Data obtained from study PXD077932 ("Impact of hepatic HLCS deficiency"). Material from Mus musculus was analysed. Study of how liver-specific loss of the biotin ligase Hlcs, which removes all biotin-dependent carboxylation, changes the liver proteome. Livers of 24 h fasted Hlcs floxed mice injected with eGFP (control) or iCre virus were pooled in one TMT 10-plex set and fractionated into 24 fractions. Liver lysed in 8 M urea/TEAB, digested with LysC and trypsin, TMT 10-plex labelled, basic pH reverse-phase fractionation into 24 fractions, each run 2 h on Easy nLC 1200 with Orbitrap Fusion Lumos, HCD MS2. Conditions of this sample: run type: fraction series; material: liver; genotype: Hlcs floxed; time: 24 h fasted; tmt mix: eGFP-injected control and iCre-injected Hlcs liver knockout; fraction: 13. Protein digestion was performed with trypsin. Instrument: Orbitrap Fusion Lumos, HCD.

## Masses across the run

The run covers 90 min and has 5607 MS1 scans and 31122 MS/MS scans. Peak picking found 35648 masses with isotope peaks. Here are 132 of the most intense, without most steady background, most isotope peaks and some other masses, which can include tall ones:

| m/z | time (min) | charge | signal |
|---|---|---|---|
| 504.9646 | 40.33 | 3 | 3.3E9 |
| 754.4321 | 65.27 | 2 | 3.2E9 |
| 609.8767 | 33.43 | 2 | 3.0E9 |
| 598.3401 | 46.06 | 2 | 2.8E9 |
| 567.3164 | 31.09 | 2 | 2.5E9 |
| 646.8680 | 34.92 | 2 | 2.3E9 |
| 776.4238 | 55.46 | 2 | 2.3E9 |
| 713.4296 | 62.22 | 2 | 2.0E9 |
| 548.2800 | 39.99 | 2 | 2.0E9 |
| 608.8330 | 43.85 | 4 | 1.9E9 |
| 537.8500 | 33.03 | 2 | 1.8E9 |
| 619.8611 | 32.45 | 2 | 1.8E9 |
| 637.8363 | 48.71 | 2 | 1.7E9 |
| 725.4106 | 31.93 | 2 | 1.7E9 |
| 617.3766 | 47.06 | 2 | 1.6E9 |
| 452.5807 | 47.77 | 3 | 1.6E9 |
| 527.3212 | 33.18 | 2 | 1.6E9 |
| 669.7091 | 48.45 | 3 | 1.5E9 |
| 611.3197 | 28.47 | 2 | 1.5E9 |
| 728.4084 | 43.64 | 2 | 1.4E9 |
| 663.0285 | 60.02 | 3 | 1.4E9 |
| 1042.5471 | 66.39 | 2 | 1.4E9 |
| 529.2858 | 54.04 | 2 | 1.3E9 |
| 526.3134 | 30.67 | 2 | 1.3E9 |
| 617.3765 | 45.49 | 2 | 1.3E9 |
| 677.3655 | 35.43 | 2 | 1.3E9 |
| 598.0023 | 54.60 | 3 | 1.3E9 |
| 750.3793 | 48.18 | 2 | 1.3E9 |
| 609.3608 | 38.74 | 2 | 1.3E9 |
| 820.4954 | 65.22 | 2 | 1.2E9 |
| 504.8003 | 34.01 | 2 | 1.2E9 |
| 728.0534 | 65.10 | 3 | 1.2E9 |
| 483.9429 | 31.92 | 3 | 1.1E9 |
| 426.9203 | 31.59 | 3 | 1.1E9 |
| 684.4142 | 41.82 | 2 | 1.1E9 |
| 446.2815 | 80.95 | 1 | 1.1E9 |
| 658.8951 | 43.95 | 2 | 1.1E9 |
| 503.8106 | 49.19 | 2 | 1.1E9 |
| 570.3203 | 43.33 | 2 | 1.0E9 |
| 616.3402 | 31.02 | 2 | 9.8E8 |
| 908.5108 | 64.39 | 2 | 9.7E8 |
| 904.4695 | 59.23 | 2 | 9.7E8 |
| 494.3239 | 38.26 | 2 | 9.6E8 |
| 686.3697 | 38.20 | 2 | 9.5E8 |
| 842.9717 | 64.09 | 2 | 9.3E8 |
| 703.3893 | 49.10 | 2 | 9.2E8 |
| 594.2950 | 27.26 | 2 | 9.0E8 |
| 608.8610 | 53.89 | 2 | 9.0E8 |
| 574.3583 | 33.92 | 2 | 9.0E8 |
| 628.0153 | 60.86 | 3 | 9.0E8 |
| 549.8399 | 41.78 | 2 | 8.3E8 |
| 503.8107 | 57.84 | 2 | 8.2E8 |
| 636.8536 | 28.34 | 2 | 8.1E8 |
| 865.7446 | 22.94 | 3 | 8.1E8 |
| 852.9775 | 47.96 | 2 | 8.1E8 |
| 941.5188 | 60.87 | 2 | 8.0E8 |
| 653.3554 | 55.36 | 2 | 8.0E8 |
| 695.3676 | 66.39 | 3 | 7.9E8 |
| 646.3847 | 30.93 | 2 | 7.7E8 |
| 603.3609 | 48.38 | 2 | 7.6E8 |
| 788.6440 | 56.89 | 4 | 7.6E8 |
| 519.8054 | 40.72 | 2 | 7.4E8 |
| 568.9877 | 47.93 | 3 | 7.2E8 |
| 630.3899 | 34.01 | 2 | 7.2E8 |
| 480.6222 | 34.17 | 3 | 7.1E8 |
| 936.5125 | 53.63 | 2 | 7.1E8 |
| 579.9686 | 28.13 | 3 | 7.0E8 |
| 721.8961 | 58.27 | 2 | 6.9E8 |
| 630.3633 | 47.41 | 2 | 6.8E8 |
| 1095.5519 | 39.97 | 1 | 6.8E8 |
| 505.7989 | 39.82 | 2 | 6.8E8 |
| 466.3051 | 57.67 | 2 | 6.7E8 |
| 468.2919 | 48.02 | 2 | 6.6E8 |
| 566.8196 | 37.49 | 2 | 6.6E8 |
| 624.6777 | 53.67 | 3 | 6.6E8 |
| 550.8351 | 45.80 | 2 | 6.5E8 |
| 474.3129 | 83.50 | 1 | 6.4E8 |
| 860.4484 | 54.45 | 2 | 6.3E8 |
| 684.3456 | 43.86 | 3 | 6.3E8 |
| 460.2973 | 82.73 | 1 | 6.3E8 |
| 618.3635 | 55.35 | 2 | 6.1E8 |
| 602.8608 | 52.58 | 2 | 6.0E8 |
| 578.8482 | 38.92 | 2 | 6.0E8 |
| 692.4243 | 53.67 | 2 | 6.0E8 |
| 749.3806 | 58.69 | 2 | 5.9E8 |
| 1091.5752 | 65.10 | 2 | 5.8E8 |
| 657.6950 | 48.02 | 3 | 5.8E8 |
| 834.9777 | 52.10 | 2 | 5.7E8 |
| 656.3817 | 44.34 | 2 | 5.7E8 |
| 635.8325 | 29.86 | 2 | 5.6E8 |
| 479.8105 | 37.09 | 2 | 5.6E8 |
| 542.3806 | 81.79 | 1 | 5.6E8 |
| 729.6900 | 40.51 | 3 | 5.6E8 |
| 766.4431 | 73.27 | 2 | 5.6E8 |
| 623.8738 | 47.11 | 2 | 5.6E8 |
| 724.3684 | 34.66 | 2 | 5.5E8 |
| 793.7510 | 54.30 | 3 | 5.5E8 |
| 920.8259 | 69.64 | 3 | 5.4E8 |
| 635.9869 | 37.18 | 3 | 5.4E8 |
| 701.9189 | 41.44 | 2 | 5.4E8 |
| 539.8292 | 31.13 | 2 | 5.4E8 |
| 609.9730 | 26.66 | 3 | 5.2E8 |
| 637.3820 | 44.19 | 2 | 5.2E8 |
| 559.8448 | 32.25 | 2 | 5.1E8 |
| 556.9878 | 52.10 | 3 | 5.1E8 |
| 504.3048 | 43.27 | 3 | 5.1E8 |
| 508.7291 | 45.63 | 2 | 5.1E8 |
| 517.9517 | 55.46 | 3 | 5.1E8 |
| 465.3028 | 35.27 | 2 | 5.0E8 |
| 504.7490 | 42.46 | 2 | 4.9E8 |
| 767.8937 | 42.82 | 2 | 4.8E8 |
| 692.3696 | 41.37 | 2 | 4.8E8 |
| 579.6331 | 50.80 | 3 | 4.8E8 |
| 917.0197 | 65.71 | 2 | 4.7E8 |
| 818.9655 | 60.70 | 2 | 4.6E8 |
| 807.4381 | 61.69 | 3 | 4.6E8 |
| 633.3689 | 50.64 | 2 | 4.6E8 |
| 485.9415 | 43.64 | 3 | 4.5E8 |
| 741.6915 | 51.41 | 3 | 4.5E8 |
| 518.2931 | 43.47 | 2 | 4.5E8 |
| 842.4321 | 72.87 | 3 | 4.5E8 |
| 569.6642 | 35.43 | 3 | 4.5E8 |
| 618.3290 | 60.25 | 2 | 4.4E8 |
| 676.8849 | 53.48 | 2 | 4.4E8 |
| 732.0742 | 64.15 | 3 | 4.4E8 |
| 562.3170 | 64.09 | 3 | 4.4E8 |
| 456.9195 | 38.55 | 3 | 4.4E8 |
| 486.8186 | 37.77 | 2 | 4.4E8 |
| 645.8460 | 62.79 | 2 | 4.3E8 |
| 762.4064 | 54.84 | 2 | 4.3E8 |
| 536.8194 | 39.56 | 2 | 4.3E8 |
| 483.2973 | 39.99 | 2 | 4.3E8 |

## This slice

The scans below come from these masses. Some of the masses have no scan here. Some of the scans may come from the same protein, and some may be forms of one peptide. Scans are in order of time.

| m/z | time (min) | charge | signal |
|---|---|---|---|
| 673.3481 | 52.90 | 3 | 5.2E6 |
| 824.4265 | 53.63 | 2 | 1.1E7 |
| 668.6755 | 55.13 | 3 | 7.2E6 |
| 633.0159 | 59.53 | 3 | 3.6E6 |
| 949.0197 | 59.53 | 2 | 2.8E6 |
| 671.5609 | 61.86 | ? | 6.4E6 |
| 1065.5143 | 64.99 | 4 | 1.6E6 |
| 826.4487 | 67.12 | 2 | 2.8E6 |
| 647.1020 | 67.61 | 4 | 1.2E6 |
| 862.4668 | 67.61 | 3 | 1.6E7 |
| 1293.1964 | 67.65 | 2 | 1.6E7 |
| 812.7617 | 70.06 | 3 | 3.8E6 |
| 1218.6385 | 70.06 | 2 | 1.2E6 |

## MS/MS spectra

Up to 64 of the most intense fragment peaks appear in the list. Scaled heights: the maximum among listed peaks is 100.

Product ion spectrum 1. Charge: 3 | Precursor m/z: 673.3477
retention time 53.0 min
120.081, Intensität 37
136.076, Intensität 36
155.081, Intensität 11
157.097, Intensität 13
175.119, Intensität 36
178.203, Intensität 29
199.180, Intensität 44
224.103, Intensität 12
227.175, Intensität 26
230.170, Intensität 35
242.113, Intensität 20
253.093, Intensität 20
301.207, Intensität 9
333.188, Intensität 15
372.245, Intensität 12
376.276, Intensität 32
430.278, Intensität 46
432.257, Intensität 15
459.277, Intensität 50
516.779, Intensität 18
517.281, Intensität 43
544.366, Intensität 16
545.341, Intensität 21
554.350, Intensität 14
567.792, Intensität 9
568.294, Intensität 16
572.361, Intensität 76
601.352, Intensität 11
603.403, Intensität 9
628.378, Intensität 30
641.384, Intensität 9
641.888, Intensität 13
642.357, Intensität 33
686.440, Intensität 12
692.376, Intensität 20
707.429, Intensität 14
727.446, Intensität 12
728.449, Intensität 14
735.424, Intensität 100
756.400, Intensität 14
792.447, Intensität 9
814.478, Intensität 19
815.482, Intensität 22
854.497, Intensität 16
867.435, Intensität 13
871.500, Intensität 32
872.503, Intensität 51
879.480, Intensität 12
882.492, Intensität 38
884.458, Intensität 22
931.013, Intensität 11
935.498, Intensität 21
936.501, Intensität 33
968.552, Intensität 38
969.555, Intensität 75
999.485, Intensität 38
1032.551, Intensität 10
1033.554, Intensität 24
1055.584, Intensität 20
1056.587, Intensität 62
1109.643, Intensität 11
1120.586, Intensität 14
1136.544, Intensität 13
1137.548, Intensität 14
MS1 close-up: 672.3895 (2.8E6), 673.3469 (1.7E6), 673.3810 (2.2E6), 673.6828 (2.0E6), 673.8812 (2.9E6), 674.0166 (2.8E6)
First choice: [TMT6plex]-AASIYFHDQNPDAALR (0.99)
Protein: Coatomer subunit epsilon (Cope, O89079)
Peak identities: 175.12 is y1 +R; 430.28 is y4 +AAL; 642.36 is y6 +PD; 756.40 is y7 +N; 884.46 is y8 +Q; 999.49 is y9 +D; 1136.54 is y10 +H; 301.21 is b1 +[TMT6plex]-A; 372.25 is b2 +A; 459.28 is b3 +S; 572.36 is b4 +I; 735.42 is b5 +Y; 882.49 is b6 +F; 567.79 is b8++ +HD; 867.44 is y8-NH3; 554.35 is b4-H2O; 544.37 is a4; 707.43 is a5; 854.50 is a6; 120.08 is immonium F; 136.08 is immonium Y; 230.17 is whole tag; 1137.55 is y10 isotope

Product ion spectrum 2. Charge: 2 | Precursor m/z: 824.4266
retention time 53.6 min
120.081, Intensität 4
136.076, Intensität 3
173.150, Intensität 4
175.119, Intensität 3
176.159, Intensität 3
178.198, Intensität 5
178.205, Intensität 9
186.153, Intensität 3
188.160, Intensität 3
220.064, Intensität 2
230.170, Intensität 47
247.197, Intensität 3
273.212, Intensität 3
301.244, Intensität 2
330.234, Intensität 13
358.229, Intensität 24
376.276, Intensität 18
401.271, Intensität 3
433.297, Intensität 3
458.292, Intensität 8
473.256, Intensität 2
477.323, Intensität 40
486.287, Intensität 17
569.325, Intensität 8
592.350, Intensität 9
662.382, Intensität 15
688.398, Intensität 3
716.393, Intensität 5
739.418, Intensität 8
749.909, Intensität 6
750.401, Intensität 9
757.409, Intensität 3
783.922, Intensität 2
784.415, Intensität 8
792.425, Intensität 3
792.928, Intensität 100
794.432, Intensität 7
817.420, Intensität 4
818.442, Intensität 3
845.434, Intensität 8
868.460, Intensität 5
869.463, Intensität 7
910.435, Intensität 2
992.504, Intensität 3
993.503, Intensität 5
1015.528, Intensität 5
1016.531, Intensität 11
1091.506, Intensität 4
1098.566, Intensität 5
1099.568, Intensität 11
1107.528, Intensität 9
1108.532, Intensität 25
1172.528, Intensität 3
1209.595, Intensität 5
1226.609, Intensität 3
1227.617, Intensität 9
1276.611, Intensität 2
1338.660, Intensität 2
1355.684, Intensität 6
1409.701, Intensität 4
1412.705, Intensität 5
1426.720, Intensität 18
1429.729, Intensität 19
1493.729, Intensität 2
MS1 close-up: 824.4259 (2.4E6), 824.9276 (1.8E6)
First choice: [TMT6plex]-QQM[Oxidation]FEFDTK[TMT6plex] (0.99)
Protein: Ubiquitin carboxyl-terminal hydrolase isozyme L5 (Uchl5, Q9WUP7)
Peak identities: 376.28 is y1 +K[TMT6plex]; 477.32 is y2 +T; 592.35 is y3 +D; 739.42 is y4 +F; 868.46 is y5 +E; 1015.53 is y6 +F; 358.23 is b1 +[TMT6plex]-Q; 486.29 is b2 +Q; 1098.57 is y7-CH4SO; 569.33 is b3-CH4SO; 716.39 is b4-CH4SO; 845.43 is b5-CH4SO; 992.50 is b6-CH4SO; 1107.53 is b7-CH4SO; 330.23 is a1; 458.29 is a2; 792.43 is precursor-CH4SO++; 120.08 is immonium F; 230.17 is whole tag

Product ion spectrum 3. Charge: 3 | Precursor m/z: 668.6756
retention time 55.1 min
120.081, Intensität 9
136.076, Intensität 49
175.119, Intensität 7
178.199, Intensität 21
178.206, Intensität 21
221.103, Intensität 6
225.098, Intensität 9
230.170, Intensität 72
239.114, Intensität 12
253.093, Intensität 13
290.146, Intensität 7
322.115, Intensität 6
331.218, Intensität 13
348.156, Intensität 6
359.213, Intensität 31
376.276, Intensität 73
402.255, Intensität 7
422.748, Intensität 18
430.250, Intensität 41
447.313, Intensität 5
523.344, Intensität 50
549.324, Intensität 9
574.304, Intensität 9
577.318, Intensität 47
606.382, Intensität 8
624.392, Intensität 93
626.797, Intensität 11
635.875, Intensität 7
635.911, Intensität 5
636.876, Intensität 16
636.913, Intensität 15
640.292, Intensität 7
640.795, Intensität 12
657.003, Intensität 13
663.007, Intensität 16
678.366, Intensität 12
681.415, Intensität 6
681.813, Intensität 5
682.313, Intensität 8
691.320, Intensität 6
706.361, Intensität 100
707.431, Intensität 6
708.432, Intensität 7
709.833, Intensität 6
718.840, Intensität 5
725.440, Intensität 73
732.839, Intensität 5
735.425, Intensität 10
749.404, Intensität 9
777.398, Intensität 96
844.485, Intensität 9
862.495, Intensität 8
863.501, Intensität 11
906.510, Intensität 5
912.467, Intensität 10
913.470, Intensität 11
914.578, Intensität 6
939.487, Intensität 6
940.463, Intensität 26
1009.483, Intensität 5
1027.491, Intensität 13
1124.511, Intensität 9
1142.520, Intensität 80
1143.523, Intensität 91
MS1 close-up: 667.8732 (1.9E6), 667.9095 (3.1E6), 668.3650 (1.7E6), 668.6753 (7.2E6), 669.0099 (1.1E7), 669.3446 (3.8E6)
First choice: [TMT6plex]-EAFEAYSDHTTFK[TMT6plex] (0.99)
Protein: Plexin-B2 (Plxnb2, B2RXS4)
Peak identities: 376.28 is y1 +K[TMT6plex]; 523.34 is y2 +F; 624.39 is y3 +T; 725.44 is y4 +T; 862.50 is y5 +H; 359.21 is b1 +[TMT6plex]-E; 430.25 is b2 +A; 577.32 is b3 +F; 706.36 is b4 +E; 777.40 is b5 +A; 940.46 is b6 +Y; 1027.49 is b7 +S; 1142.52 is b8 +D; 640.29 is b9++ +H; 606.38 is y3-H2O; 707.43 is y4-H2O; 844.49 is y5-H2O; 422.75 is y5-H2O++; 1009.48 is b7-H2O; 1124.51 is b8-H2O; 681.81 is b10-H2O++; 331.22 is a1; 402.26 is a2; 549.32 is a3; 678.37 is a4; 749.40 is a5; 912.47 is a6; 221.10 is int HT-H2O; 225.10 is int DH-CO; 239.11 is int HT; 253.09 is int DH; 348.16 is int AFE; 120.08 is immonium F; 136.08 is immonium Y; 230.17 is whole tag; 682.31 is b10-H2O++ isotope; 913.47 is a6 isotope; 1143.52 is b8 isotope

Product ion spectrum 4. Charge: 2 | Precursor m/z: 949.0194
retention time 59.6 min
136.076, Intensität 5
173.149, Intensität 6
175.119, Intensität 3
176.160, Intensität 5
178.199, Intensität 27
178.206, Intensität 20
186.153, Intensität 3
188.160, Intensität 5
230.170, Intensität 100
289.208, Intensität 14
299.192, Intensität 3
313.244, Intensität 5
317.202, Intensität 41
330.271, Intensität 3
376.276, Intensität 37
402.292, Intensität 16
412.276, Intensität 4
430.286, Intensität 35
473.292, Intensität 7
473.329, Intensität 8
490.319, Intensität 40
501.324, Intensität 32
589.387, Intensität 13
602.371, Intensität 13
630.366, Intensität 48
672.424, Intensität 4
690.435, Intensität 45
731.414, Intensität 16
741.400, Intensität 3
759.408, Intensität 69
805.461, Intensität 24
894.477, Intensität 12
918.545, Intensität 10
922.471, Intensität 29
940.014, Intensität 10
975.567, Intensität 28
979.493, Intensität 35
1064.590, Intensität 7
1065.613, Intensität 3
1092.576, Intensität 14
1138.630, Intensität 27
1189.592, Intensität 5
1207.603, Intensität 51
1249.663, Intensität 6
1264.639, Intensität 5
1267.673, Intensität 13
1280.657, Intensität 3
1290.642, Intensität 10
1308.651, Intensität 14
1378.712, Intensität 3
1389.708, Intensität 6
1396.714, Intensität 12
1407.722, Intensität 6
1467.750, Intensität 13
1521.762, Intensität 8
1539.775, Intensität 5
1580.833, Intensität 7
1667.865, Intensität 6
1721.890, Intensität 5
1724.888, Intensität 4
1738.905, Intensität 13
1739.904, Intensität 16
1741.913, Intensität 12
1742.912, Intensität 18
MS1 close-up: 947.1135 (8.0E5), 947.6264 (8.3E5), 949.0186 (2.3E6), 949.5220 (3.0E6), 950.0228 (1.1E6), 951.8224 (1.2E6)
First choice: [TMT6plex]-SLAEEYGLDTVNK[TMT6plex] (0.99)
Protein: NEDD8-activating enzyme E1 regulatory subunit (Nae1, Q8VBW6)
Peak identities: 376.28 is y1 +K[TMT6plex]; 490.32 is y2 +N; 589.39 is y3 +V; 690.44 is y4 +T; 805.46 is y5 +D; 918.55 is y6 +L; 975.57 is y7 +G; 1138.63 is y8 +Y; 1267.67 is y9 +E; 1396.71 is y10 +E; 1467.75 is y11 +A; 1580.83 is y12 +L; 317.20 is b1 +[TMT6plex]-S; 430.29 is b2 +L; 501.32 is b3 +A; 630.37 is b4 +E; 759.41 is b5 +E; 922.47 is b6 +Y; 979.49 is b7 +G; 1092.58 is b8 +L; 1207.60 is b9 +D; 1308.65 is b10 +T; 1407.72 is b11 +V; 1521.76 is b12 +N; 473.29 is y2-NH3; 672.42 is y4-H2O; 1249.66 is y9-H2O; 1378.71 is y10-H2O; 412.28 is b2-H2O; 741.40 is b5-H2O; 1189.59 is b9-H2O; 1290.64 is b10-H2O; 1389.71 is b11-H2O; 289.21 is a1; 402.29 is a2; 473.33 is a3; 602.37 is a4; 731.41 is a5; 894.48 is a6; 1280.66 is a10; 940.01 is precursor-H2O++; 136.08 is immonium Y; 230.17 is whole tag

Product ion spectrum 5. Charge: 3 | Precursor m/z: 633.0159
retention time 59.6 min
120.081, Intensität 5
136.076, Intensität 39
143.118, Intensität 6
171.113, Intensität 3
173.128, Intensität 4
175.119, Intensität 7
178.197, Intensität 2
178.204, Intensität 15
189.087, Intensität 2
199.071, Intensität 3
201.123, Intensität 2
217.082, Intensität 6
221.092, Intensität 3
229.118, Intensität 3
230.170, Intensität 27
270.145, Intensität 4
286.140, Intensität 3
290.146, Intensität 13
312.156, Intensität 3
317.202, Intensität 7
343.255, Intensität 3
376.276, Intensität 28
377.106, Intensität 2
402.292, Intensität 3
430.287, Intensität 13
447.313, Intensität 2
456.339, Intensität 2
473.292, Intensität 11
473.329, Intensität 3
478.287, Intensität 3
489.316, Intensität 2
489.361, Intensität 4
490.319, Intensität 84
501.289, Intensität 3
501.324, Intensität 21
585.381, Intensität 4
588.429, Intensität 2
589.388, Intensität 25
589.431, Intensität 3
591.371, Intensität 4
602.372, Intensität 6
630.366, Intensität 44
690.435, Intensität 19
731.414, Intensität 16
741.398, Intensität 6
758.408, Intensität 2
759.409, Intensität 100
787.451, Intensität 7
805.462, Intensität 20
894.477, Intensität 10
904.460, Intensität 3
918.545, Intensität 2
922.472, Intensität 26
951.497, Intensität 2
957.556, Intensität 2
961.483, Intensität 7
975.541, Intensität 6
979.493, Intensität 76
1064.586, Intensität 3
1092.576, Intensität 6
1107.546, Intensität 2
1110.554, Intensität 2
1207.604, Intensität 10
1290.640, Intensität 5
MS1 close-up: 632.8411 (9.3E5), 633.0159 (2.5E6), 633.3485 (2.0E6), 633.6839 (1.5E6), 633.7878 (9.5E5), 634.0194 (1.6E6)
The same neutral mass as scan 4, at another charge and at about the same time. Shared peaks include that scan's b8, b9, y1, y2, y3, y4, y5 and y6.
First choice: [TMT6plex]-SLAEEYGLDTVNK[TMT6plex] (0.99)
Protein: NEDD8-activating enzyme E1 regulatory subunit (Nae1, Q8VBW6)
Peak identities: 376.28 is y1 +K[TMT6plex]; 490.32 is y2 +N; 589.39 is y3 +V; 690.44 is y4 +T; 805.46 is y5 +D; 918.55 is y6 +L; 317.20 is b1 +[TMT6plex]-S; 430.29 is b2 +L; 501.32 is b3 +A; 630.37 is b4 +E; 759.41 is b5 +E; 922.47 is b6 +Y; 979.49 is b7 +G; 1092.58 is b8 +L; 1207.60 is b9 +D; 473.29 is y2-NH3; 787.45 is y5-H2O; 957.56 is y7-H2O; 741.40 is b5-H2O; 904.46 is b6-H2O; 961.48 is b7-H2O; 1290.64 is b10-H2O; 402.29 is a2; 473.33 is a3; 602.37 is a4; 731.41 is a5; 894.48 is a6; 951.50 is a7; 1064.59 is a8; 143.12 is int GL-CO; 171.11 is int GL; 173.13 is int TV-CO; 189.09 is int DT-CO; 199.07 is int DT-H2O; 201.12 is int TV; 217.08 is int DT; 221.09 is int YG; 229.12 is int LD; 286.14 is int GLD; 136.08 is immonium Y; 230.17 is whole tag

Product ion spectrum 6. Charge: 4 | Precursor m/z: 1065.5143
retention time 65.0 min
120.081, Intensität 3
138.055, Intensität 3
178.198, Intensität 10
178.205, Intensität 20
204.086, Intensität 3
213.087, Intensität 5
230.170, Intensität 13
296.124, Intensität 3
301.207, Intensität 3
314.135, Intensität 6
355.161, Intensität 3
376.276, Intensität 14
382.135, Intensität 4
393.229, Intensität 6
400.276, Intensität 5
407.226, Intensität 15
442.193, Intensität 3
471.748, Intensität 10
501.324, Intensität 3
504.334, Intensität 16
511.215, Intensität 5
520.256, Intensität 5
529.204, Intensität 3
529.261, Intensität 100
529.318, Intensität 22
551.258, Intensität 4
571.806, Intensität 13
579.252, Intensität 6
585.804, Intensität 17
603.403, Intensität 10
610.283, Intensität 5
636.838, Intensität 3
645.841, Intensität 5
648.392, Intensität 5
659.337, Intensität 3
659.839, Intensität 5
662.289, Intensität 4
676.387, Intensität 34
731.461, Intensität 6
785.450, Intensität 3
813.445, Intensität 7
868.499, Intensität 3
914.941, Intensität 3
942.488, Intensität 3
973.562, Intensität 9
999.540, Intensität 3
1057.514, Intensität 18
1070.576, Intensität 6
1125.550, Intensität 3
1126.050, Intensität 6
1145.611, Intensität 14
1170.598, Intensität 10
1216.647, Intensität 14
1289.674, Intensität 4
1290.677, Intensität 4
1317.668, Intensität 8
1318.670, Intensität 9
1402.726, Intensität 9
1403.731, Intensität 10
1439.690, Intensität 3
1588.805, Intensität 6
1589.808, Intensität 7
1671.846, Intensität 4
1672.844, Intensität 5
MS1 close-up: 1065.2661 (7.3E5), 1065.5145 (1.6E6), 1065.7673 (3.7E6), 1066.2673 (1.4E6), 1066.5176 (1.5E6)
First choice: [TMT6plex]-AVEFHEDLFPDTAGSVPASDAHM[Oxidation]WWAGDNQQVQK[TMT6plex] via the M+1 peak (0.85)
Protein: Coronin-7 (Coro7, Q9D2V7)
Peak identities: 376.28 is y1 +K[TMT6plex]; 504.33 is y2 +Q; 603.40 is y3 +V; 731.46 is y4 +Q; 973.56 is y6 +NQ; 1145.61 is y8 +GD; 1216.65 is y9 +A; 1402.73 is y10 +W; 1588.81 is y11 +W; 301.21 is b1 +[TMT6plex]-A; 400.28 is b2 +V; 529.32 is b3 +E; 676.39 is b4 +F; 813.45 is b5 +H; 407.23 is b5++; 942.49 is b6 +E; 471.75 is b6++; 1057.51 is b7 +D; 529.26 is b7++; 1170.60 is b8 +L; 585.80 is b8++; 1317.67 is b9 +F; 659.34 is b9++; 1070.58 is y7-H2O; 1671.85 is y12-CH4SO; 520.26 is b7-H2O++; 501.32 is a3; 648.39 is a4; 785.45 is a5; 1289.67 is a9; 213.09 is int PD; 296.12 is int PDT-H2O; 314.14 is int PDT; 382.14 is int HED; 442.19 is int PDTAG; 529.20 is int FHED; 579.25 is int PASDAH; 120.08 is immonium F; 230.17 is whole tag; 659.84 is b9++ isotope; 1290.68 is a9 isotope; 1318.67 is b9 isotope; 1403.73 is y10 isotope; 1589.81 is y11 isotope; 1672.84 is y12-CH4SO isotope

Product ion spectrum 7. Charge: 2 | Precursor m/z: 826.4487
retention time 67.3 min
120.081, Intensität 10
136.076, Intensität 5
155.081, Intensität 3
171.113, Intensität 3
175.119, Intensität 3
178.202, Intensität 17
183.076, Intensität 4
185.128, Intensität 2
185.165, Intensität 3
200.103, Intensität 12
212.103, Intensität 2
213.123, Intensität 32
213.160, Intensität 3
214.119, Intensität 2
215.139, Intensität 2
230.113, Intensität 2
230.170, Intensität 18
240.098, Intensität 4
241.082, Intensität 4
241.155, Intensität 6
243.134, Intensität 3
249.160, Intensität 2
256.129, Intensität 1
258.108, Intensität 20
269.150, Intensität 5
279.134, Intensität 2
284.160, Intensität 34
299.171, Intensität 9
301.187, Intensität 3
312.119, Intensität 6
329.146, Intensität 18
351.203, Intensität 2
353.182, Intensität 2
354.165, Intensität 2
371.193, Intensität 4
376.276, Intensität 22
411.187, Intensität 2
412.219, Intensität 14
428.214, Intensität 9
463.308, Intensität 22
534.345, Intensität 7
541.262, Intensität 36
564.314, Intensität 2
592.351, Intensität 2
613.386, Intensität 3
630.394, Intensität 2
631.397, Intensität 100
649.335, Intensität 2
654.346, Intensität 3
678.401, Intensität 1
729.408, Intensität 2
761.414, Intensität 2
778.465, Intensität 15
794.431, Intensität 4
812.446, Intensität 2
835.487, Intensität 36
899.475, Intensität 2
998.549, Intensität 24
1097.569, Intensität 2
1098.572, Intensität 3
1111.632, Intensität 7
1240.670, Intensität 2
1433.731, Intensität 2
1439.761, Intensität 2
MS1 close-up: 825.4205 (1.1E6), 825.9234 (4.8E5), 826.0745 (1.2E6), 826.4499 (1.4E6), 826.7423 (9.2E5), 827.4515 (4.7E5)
First choice: [Acetyl]-AVAQELYGFPASK[TMT6plex] (0.99)
Protein: 2'-5'-oligoadenylate synthase-like protein 1 (Oasl1, Q8VI94)
Peak identities: 376.28 is y1 +K[TMT6plex]; 463.31 is y2 +S; 534.35 is y3 +A; 631.40 is y4 +P; 778.47 is y5 +F; 835.49 is y6 +G; 998.55 is y7 +Y; 1111.63 is y8 +L; 1240.67 is y9 +E; 1439.76 is y11 +AQ; 213.12 is b2 +[Acetyl]-AV; 284.16 is b3 +A; 412.22 is b4 +Q; 541.26 is b5 +E; 654.35 is b6 +L; 613.39 is y4-H2O; 761.41 is y12-NH3++; 185.13 is a2; 171.11 is int VA; 200.10 is int AQ; 215.14 is int EL-CO; 230.11 is int QE-CO; 240.10 is int QE-H2O; 243.13 is int EL; 256.13 is int PAS; 258.11 is int QE; 299.17 is int VAQ; 329.15 is int AQE; 353.18 is int QEL-H2O; 371.19 is int QEL; 428.21 is int VAQE; 120.08 is immonium F; 136.08 is immonium Y; 230.17 is whole tag

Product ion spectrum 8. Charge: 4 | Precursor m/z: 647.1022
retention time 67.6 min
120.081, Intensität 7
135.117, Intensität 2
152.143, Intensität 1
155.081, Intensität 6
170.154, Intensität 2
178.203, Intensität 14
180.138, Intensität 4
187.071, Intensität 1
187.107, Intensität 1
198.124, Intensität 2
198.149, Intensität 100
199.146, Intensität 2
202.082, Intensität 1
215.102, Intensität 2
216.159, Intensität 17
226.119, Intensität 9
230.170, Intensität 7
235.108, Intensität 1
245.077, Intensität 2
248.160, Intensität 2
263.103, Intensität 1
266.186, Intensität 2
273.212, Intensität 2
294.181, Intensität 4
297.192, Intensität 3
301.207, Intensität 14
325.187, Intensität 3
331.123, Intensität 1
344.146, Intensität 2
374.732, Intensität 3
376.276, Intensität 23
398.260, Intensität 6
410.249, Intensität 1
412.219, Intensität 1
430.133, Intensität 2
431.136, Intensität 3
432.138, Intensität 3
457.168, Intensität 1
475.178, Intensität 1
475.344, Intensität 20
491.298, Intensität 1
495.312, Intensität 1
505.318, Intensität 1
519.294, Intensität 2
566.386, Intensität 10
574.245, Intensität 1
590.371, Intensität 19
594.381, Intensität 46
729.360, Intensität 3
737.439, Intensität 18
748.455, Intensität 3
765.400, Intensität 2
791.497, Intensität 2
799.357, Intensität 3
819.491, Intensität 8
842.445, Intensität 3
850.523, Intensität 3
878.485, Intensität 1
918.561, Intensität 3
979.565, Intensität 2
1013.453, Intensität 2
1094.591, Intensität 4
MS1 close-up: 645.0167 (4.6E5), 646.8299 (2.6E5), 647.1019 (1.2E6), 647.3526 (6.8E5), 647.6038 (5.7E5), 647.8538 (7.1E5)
First choice: [TMT6plex]-APPVPGAVSGGSGEVDELFDVK[TMT6plex] (0.99)
Protein: Coatomer subunit epsilon (Cope, O89079)
Peak identities: 376.28 is y1 +K[TMT6plex]; 475.34 is y2 +V; 590.37 is y3 +D; 737.44 is y4 +F; 850.52 is y5 +L; 979.57 is y6 +E; 1094.59 is y7 +D; 301.21 is b1 +[TMT6plex]-A; 398.26 is b2 +P; 495.31 is b3 +P; 594.38 is b4 +V; 748.46 is b6 +PG; 819.49 is b7 +A; 918.56 is b8 +V; 273.21 is a1; 566.39 is a4; 791.50 is a7; 155.08 is int PG; 187.07 is int GE; 187.11 is int VS; 202.08 is int SGG; 215.10 is int VD; 226.12 is int PGA; 235.11 is int FD-CO; 245.08 is int DE; 263.10 is int FD; 294.18 is int PPV; 325.19 is int VPGA; 331.12 is int GSGE; 344.15 is int EVD; 412.22 is int PGAVS; 519.29 is int PPVPGA; 120.08 is immonium F; 230.17 is whole tag

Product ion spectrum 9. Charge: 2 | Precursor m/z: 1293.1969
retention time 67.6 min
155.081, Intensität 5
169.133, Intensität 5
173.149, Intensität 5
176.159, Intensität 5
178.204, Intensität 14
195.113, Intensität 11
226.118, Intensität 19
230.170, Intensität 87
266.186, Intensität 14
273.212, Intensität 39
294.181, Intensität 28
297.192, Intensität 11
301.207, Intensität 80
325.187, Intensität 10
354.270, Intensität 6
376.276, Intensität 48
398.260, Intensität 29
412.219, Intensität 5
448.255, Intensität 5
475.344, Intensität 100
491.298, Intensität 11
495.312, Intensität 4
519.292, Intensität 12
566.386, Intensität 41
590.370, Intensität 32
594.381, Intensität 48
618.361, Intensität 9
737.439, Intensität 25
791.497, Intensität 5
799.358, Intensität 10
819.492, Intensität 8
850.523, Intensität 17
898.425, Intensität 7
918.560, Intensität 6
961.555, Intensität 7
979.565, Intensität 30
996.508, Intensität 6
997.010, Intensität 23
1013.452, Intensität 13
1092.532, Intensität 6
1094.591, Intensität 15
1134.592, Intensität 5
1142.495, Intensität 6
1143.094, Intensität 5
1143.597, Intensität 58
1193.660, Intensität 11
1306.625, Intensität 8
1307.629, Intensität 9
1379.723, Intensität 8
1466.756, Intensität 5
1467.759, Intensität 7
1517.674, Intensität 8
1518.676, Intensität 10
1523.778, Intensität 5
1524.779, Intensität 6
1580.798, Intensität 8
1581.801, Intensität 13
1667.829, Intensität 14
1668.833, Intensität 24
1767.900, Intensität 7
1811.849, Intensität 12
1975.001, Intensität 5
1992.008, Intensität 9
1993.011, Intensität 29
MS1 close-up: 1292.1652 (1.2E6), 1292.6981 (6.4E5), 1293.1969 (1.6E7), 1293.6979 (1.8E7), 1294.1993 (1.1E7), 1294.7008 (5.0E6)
The same neutral mass as scan 8, in a different charge state and at about the same time. Recurring here: scan 8's b8, y1, y2, y3, y4, y5, y6 and y7.
First choice: [TMT6plex]-APPVPGAVSGGSGEVDELFDVK[TMT6plex] (0.99)
Protein: Coatomer subunit epsilon (Cope, O89079)
Peak identities: 376.28 is y1 +K[TMT6plex]; 475.34 is y2 +V; 590.37 is y3 +D; 737.44 is y4 +F; 850.52 is y5 +L; 979.57 is y6 +E; 1094.59 is y7 +D; 1193.66 is y8 +V; 1379.72 is y10 +GE; 1466.76 is y11 +S; 1523.78 is y12 +G; 1580.80 is y13 +G; 1667.83 is y14 +S; 1992.01 is y18; 996.51 is y18++; 1143.09 is y21++ +PPV; 301.21 is b1 +[TMT6plex]-A; 398.26 is b2 +P; 495.31 is b3 +P; 594.38 is b4 +V; 819.49 is b7 +PGA; 918.56 is b8 +V; 961.56 is y6-H2O; 1134.59 is y21-NH3++; 273.21 is a1; 566.39 is a4; 791.50 is a7; 155.08 is int PG; 195.11 is int PP; 226.12 is int PGA; 294.18 is int PPV; 325.19 is int VPGA; 412.22 is int PGAVS; 448.26 is int PPVPG; 519.29 is int PPVPGA; 230.17 is whole tag; 1467.76 is y11 isotope; 1524.78 is y12 isotope; 1581.80 is y13 isotope; 1668.83 is y14 isotope

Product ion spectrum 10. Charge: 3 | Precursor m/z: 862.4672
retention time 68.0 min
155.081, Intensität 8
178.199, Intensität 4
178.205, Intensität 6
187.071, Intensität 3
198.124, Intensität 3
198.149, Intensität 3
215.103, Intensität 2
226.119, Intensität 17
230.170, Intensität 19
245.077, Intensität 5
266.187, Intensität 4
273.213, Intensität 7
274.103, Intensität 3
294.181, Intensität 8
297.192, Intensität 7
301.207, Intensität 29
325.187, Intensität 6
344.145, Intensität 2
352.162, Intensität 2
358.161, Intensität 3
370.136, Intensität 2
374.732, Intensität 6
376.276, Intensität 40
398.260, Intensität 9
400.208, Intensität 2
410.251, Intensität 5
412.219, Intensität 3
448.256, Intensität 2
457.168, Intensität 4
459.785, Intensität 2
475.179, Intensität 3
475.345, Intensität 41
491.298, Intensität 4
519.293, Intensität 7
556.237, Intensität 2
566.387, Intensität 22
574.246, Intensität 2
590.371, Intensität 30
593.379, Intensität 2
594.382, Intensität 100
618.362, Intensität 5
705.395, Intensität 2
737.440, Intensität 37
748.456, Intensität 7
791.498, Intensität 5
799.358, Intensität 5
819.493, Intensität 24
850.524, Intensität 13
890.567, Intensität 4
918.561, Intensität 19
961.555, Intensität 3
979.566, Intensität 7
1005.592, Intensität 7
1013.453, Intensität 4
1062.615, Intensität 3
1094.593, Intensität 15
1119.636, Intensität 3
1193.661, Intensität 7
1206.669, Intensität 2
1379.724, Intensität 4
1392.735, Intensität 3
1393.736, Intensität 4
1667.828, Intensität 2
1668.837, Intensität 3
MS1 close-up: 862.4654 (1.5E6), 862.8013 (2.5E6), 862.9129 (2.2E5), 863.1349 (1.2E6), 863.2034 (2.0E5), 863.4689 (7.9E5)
The same neutral mass as scan 8, at another charge and at about the same time. The peaks in common include scan 8's b8, y1, y2, y3, y4, y5, y6 and y7.
First choice: [TMT6plex]-APPVPGAVSGGSGEVDELFDVK[TMT6plex] (0.99)
Protein: Coatomer subunit epsilon (Cope, O89079)
Peak identities: 376.28 is y1 +K[TMT6plex]; 475.35 is y2 +V; 590.37 is y3 +D; 737.44 is y4 +F; 850.52 is y5 +L; 979.57 is y6 +E; 1094.59 is y7 +D; 1193.66 is y8 +V; 1379.72 is y10 +GE; 1667.83 is y14; 301.21 is b1 +[TMT6plex]-A; 398.26 is b2 +P; 594.38 is b4 +PV; 748.46 is b6 +PG; 819.49 is b7 +A; 918.56 is b8 +V; 1005.59 is b9 +S; 1062.62 is b10 +G; 1119.64 is b11 +G; 1206.67 is b12 +S; 1392.74 is b14 +GE; 961.56 is y6-H2O; 273.21 is a1; 566.39 is a4; 791.50 is a7; 890.57 is a8; 155.08 is int PG; 187.07 is int GE; 215.10 is int VD; 226.12 is int PGA; 245.08 is int DE; 274.10 is int SGE; 294.18 is int PPV; 325.19 is int VPGA; 344.15 is int EVD; 358.16 is int DEL; 412.22 is int PGAVS; 448.26 is int PPVPG; 519.29 is int PPVPGA; 230.17 is whole tag; 1393.74 is b14 isotope; 1668.84 is y14 isotope

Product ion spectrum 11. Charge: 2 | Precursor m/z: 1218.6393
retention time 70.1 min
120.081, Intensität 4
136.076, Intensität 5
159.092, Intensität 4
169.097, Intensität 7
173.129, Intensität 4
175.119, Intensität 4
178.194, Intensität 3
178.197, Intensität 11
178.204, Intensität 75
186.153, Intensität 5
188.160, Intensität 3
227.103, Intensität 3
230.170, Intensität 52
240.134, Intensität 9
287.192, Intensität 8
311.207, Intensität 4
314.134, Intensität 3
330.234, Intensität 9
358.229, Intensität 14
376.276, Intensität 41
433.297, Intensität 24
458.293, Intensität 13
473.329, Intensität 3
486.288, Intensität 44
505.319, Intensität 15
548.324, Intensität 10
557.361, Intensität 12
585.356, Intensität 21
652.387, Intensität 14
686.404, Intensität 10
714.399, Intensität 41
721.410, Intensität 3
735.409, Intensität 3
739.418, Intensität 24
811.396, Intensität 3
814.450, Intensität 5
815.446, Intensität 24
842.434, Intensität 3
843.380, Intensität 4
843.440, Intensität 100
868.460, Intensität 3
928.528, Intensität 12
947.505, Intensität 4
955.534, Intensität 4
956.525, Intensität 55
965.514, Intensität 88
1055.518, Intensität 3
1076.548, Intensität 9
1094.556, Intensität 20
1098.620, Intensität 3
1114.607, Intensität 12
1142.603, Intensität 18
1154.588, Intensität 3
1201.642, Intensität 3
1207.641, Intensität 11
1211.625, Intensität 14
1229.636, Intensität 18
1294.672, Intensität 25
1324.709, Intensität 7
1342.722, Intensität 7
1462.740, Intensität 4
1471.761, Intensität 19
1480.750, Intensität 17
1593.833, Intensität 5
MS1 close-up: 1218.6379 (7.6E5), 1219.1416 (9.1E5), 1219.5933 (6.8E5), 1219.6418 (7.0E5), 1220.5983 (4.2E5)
First choice: [TMT6plex]-GAQVEEIWSLEPESFEK[TMT6plex] (0.99)
Protein: Ubiquitin carboxyl-terminal hydrolase isozyme L5 (Uchl5, Q9WUP7)
Peak identities: 376.28 is y1 +K[TMT6plex]; 505.32 is y2 +E; 652.39 is y3 +F; 739.42 is y4 +S; 868.46 is y5 +E; 965.51 is y6 +P; 1094.56 is y7 +E; 1207.64 is y8 +L; 1294.67 is y9 +S; 1480.75 is y10 +W; 1593.83 is y11 +I; 287.19 is b1 +[TMT6plex]-G; 358.23 is b2 +A; 486.29 is b3 +Q; 585.36 is b4 +V; 714.40 is b5 +E; 843.44 is b6 +E; 956.53 is b7 +I; 1142.60 is b8 +W; 1229.64 is b9 +S; 1342.72 is b10 +L; 1471.76 is b11 +E; 721.41 is y4-H2O; 947.51 is y6-H2O; 1076.55 is y7-H2O; 1462.74 is y10-H2O; 1211.63 is b9-H2O; 1324.71 is b10-H2O; 330.23 is a2; 458.29 is a3; 557.36 is a4; 686.40 is a5; 815.45 is a6; 928.53 is a7; 1114.61 is a8; 1201.64 is a9; 227.10 is int EP; 314.13 is int PES; 120.08 is immonium F; 159.09 is immonium W; 230.17 is whole tag

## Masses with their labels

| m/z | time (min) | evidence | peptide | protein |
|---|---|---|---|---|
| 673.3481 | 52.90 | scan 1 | [TMT6plex]-AASIYFHDQNPDAALR | Cope |
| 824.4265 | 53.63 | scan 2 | [TMT6plex]-QQM[Oxidation]FEFDTK[TMT6plex] | Uchl5 |
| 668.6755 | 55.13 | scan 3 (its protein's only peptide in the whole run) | [TMT6plex]-EAFEAYSDHTTFK[TMT6plex] | Plxnb2 (rests on one peptide) |
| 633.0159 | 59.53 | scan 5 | [TMT6plex]-SLAEEYGLDTVNK[TMT6plex] | Nae1 |
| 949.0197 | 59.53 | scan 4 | [TMT6plex]-SLAEEYGLDTVNK[TMT6plex] | Nae1 |
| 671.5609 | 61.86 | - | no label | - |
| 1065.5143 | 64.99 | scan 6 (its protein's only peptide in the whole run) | [TMT6plex]-AVEFHEDLFPDTAGSVPASDAHM[Oxidation]WWAGDNQQVQK[TMT6plex] via the M+1 peak | Coro7 (rests on one peptide) |
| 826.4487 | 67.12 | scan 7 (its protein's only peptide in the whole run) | [Acetyl]-AVAQELYGFPASK[TMT6plex] | Oasl1 (rests on one peptide) |
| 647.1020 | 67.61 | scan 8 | [TMT6plex]-APPVPGAVSGGSGEVDELFDVK[TMT6plex] | Cope |
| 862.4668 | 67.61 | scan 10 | [TMT6plex]-APPVPGAVSGGSGEVDELFDVK[TMT6plex] | Cope |
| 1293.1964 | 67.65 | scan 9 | [TMT6plex]-APPVPGAVSGGSGEVDELFDVK[TMT6plex] | Cope |
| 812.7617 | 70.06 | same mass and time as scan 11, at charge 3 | [TMT6plex]-GAQVEEIWSLEPESFEK[TMT6plex] | Uchl5 |
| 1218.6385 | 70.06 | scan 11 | [TMT6plex]-GAQVEEIWSLEPESFEK[TMT6plex] | Uchl5 |

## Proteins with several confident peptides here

- Scans 1, 8, 9 and 10: 2 peptides of Coatomer subunit epsilon (Cope, O89079). These scans cover residues 2-23 and 123-138 of its 308 residues.
- Scans 2 and 11: 2 peptides of Ubiquitin carboxyl-terminal hydrolase isozyme L5 (Uchl5, Q9WUP7). These scans cover residues 29-45 and 146-154 of its 329 residues.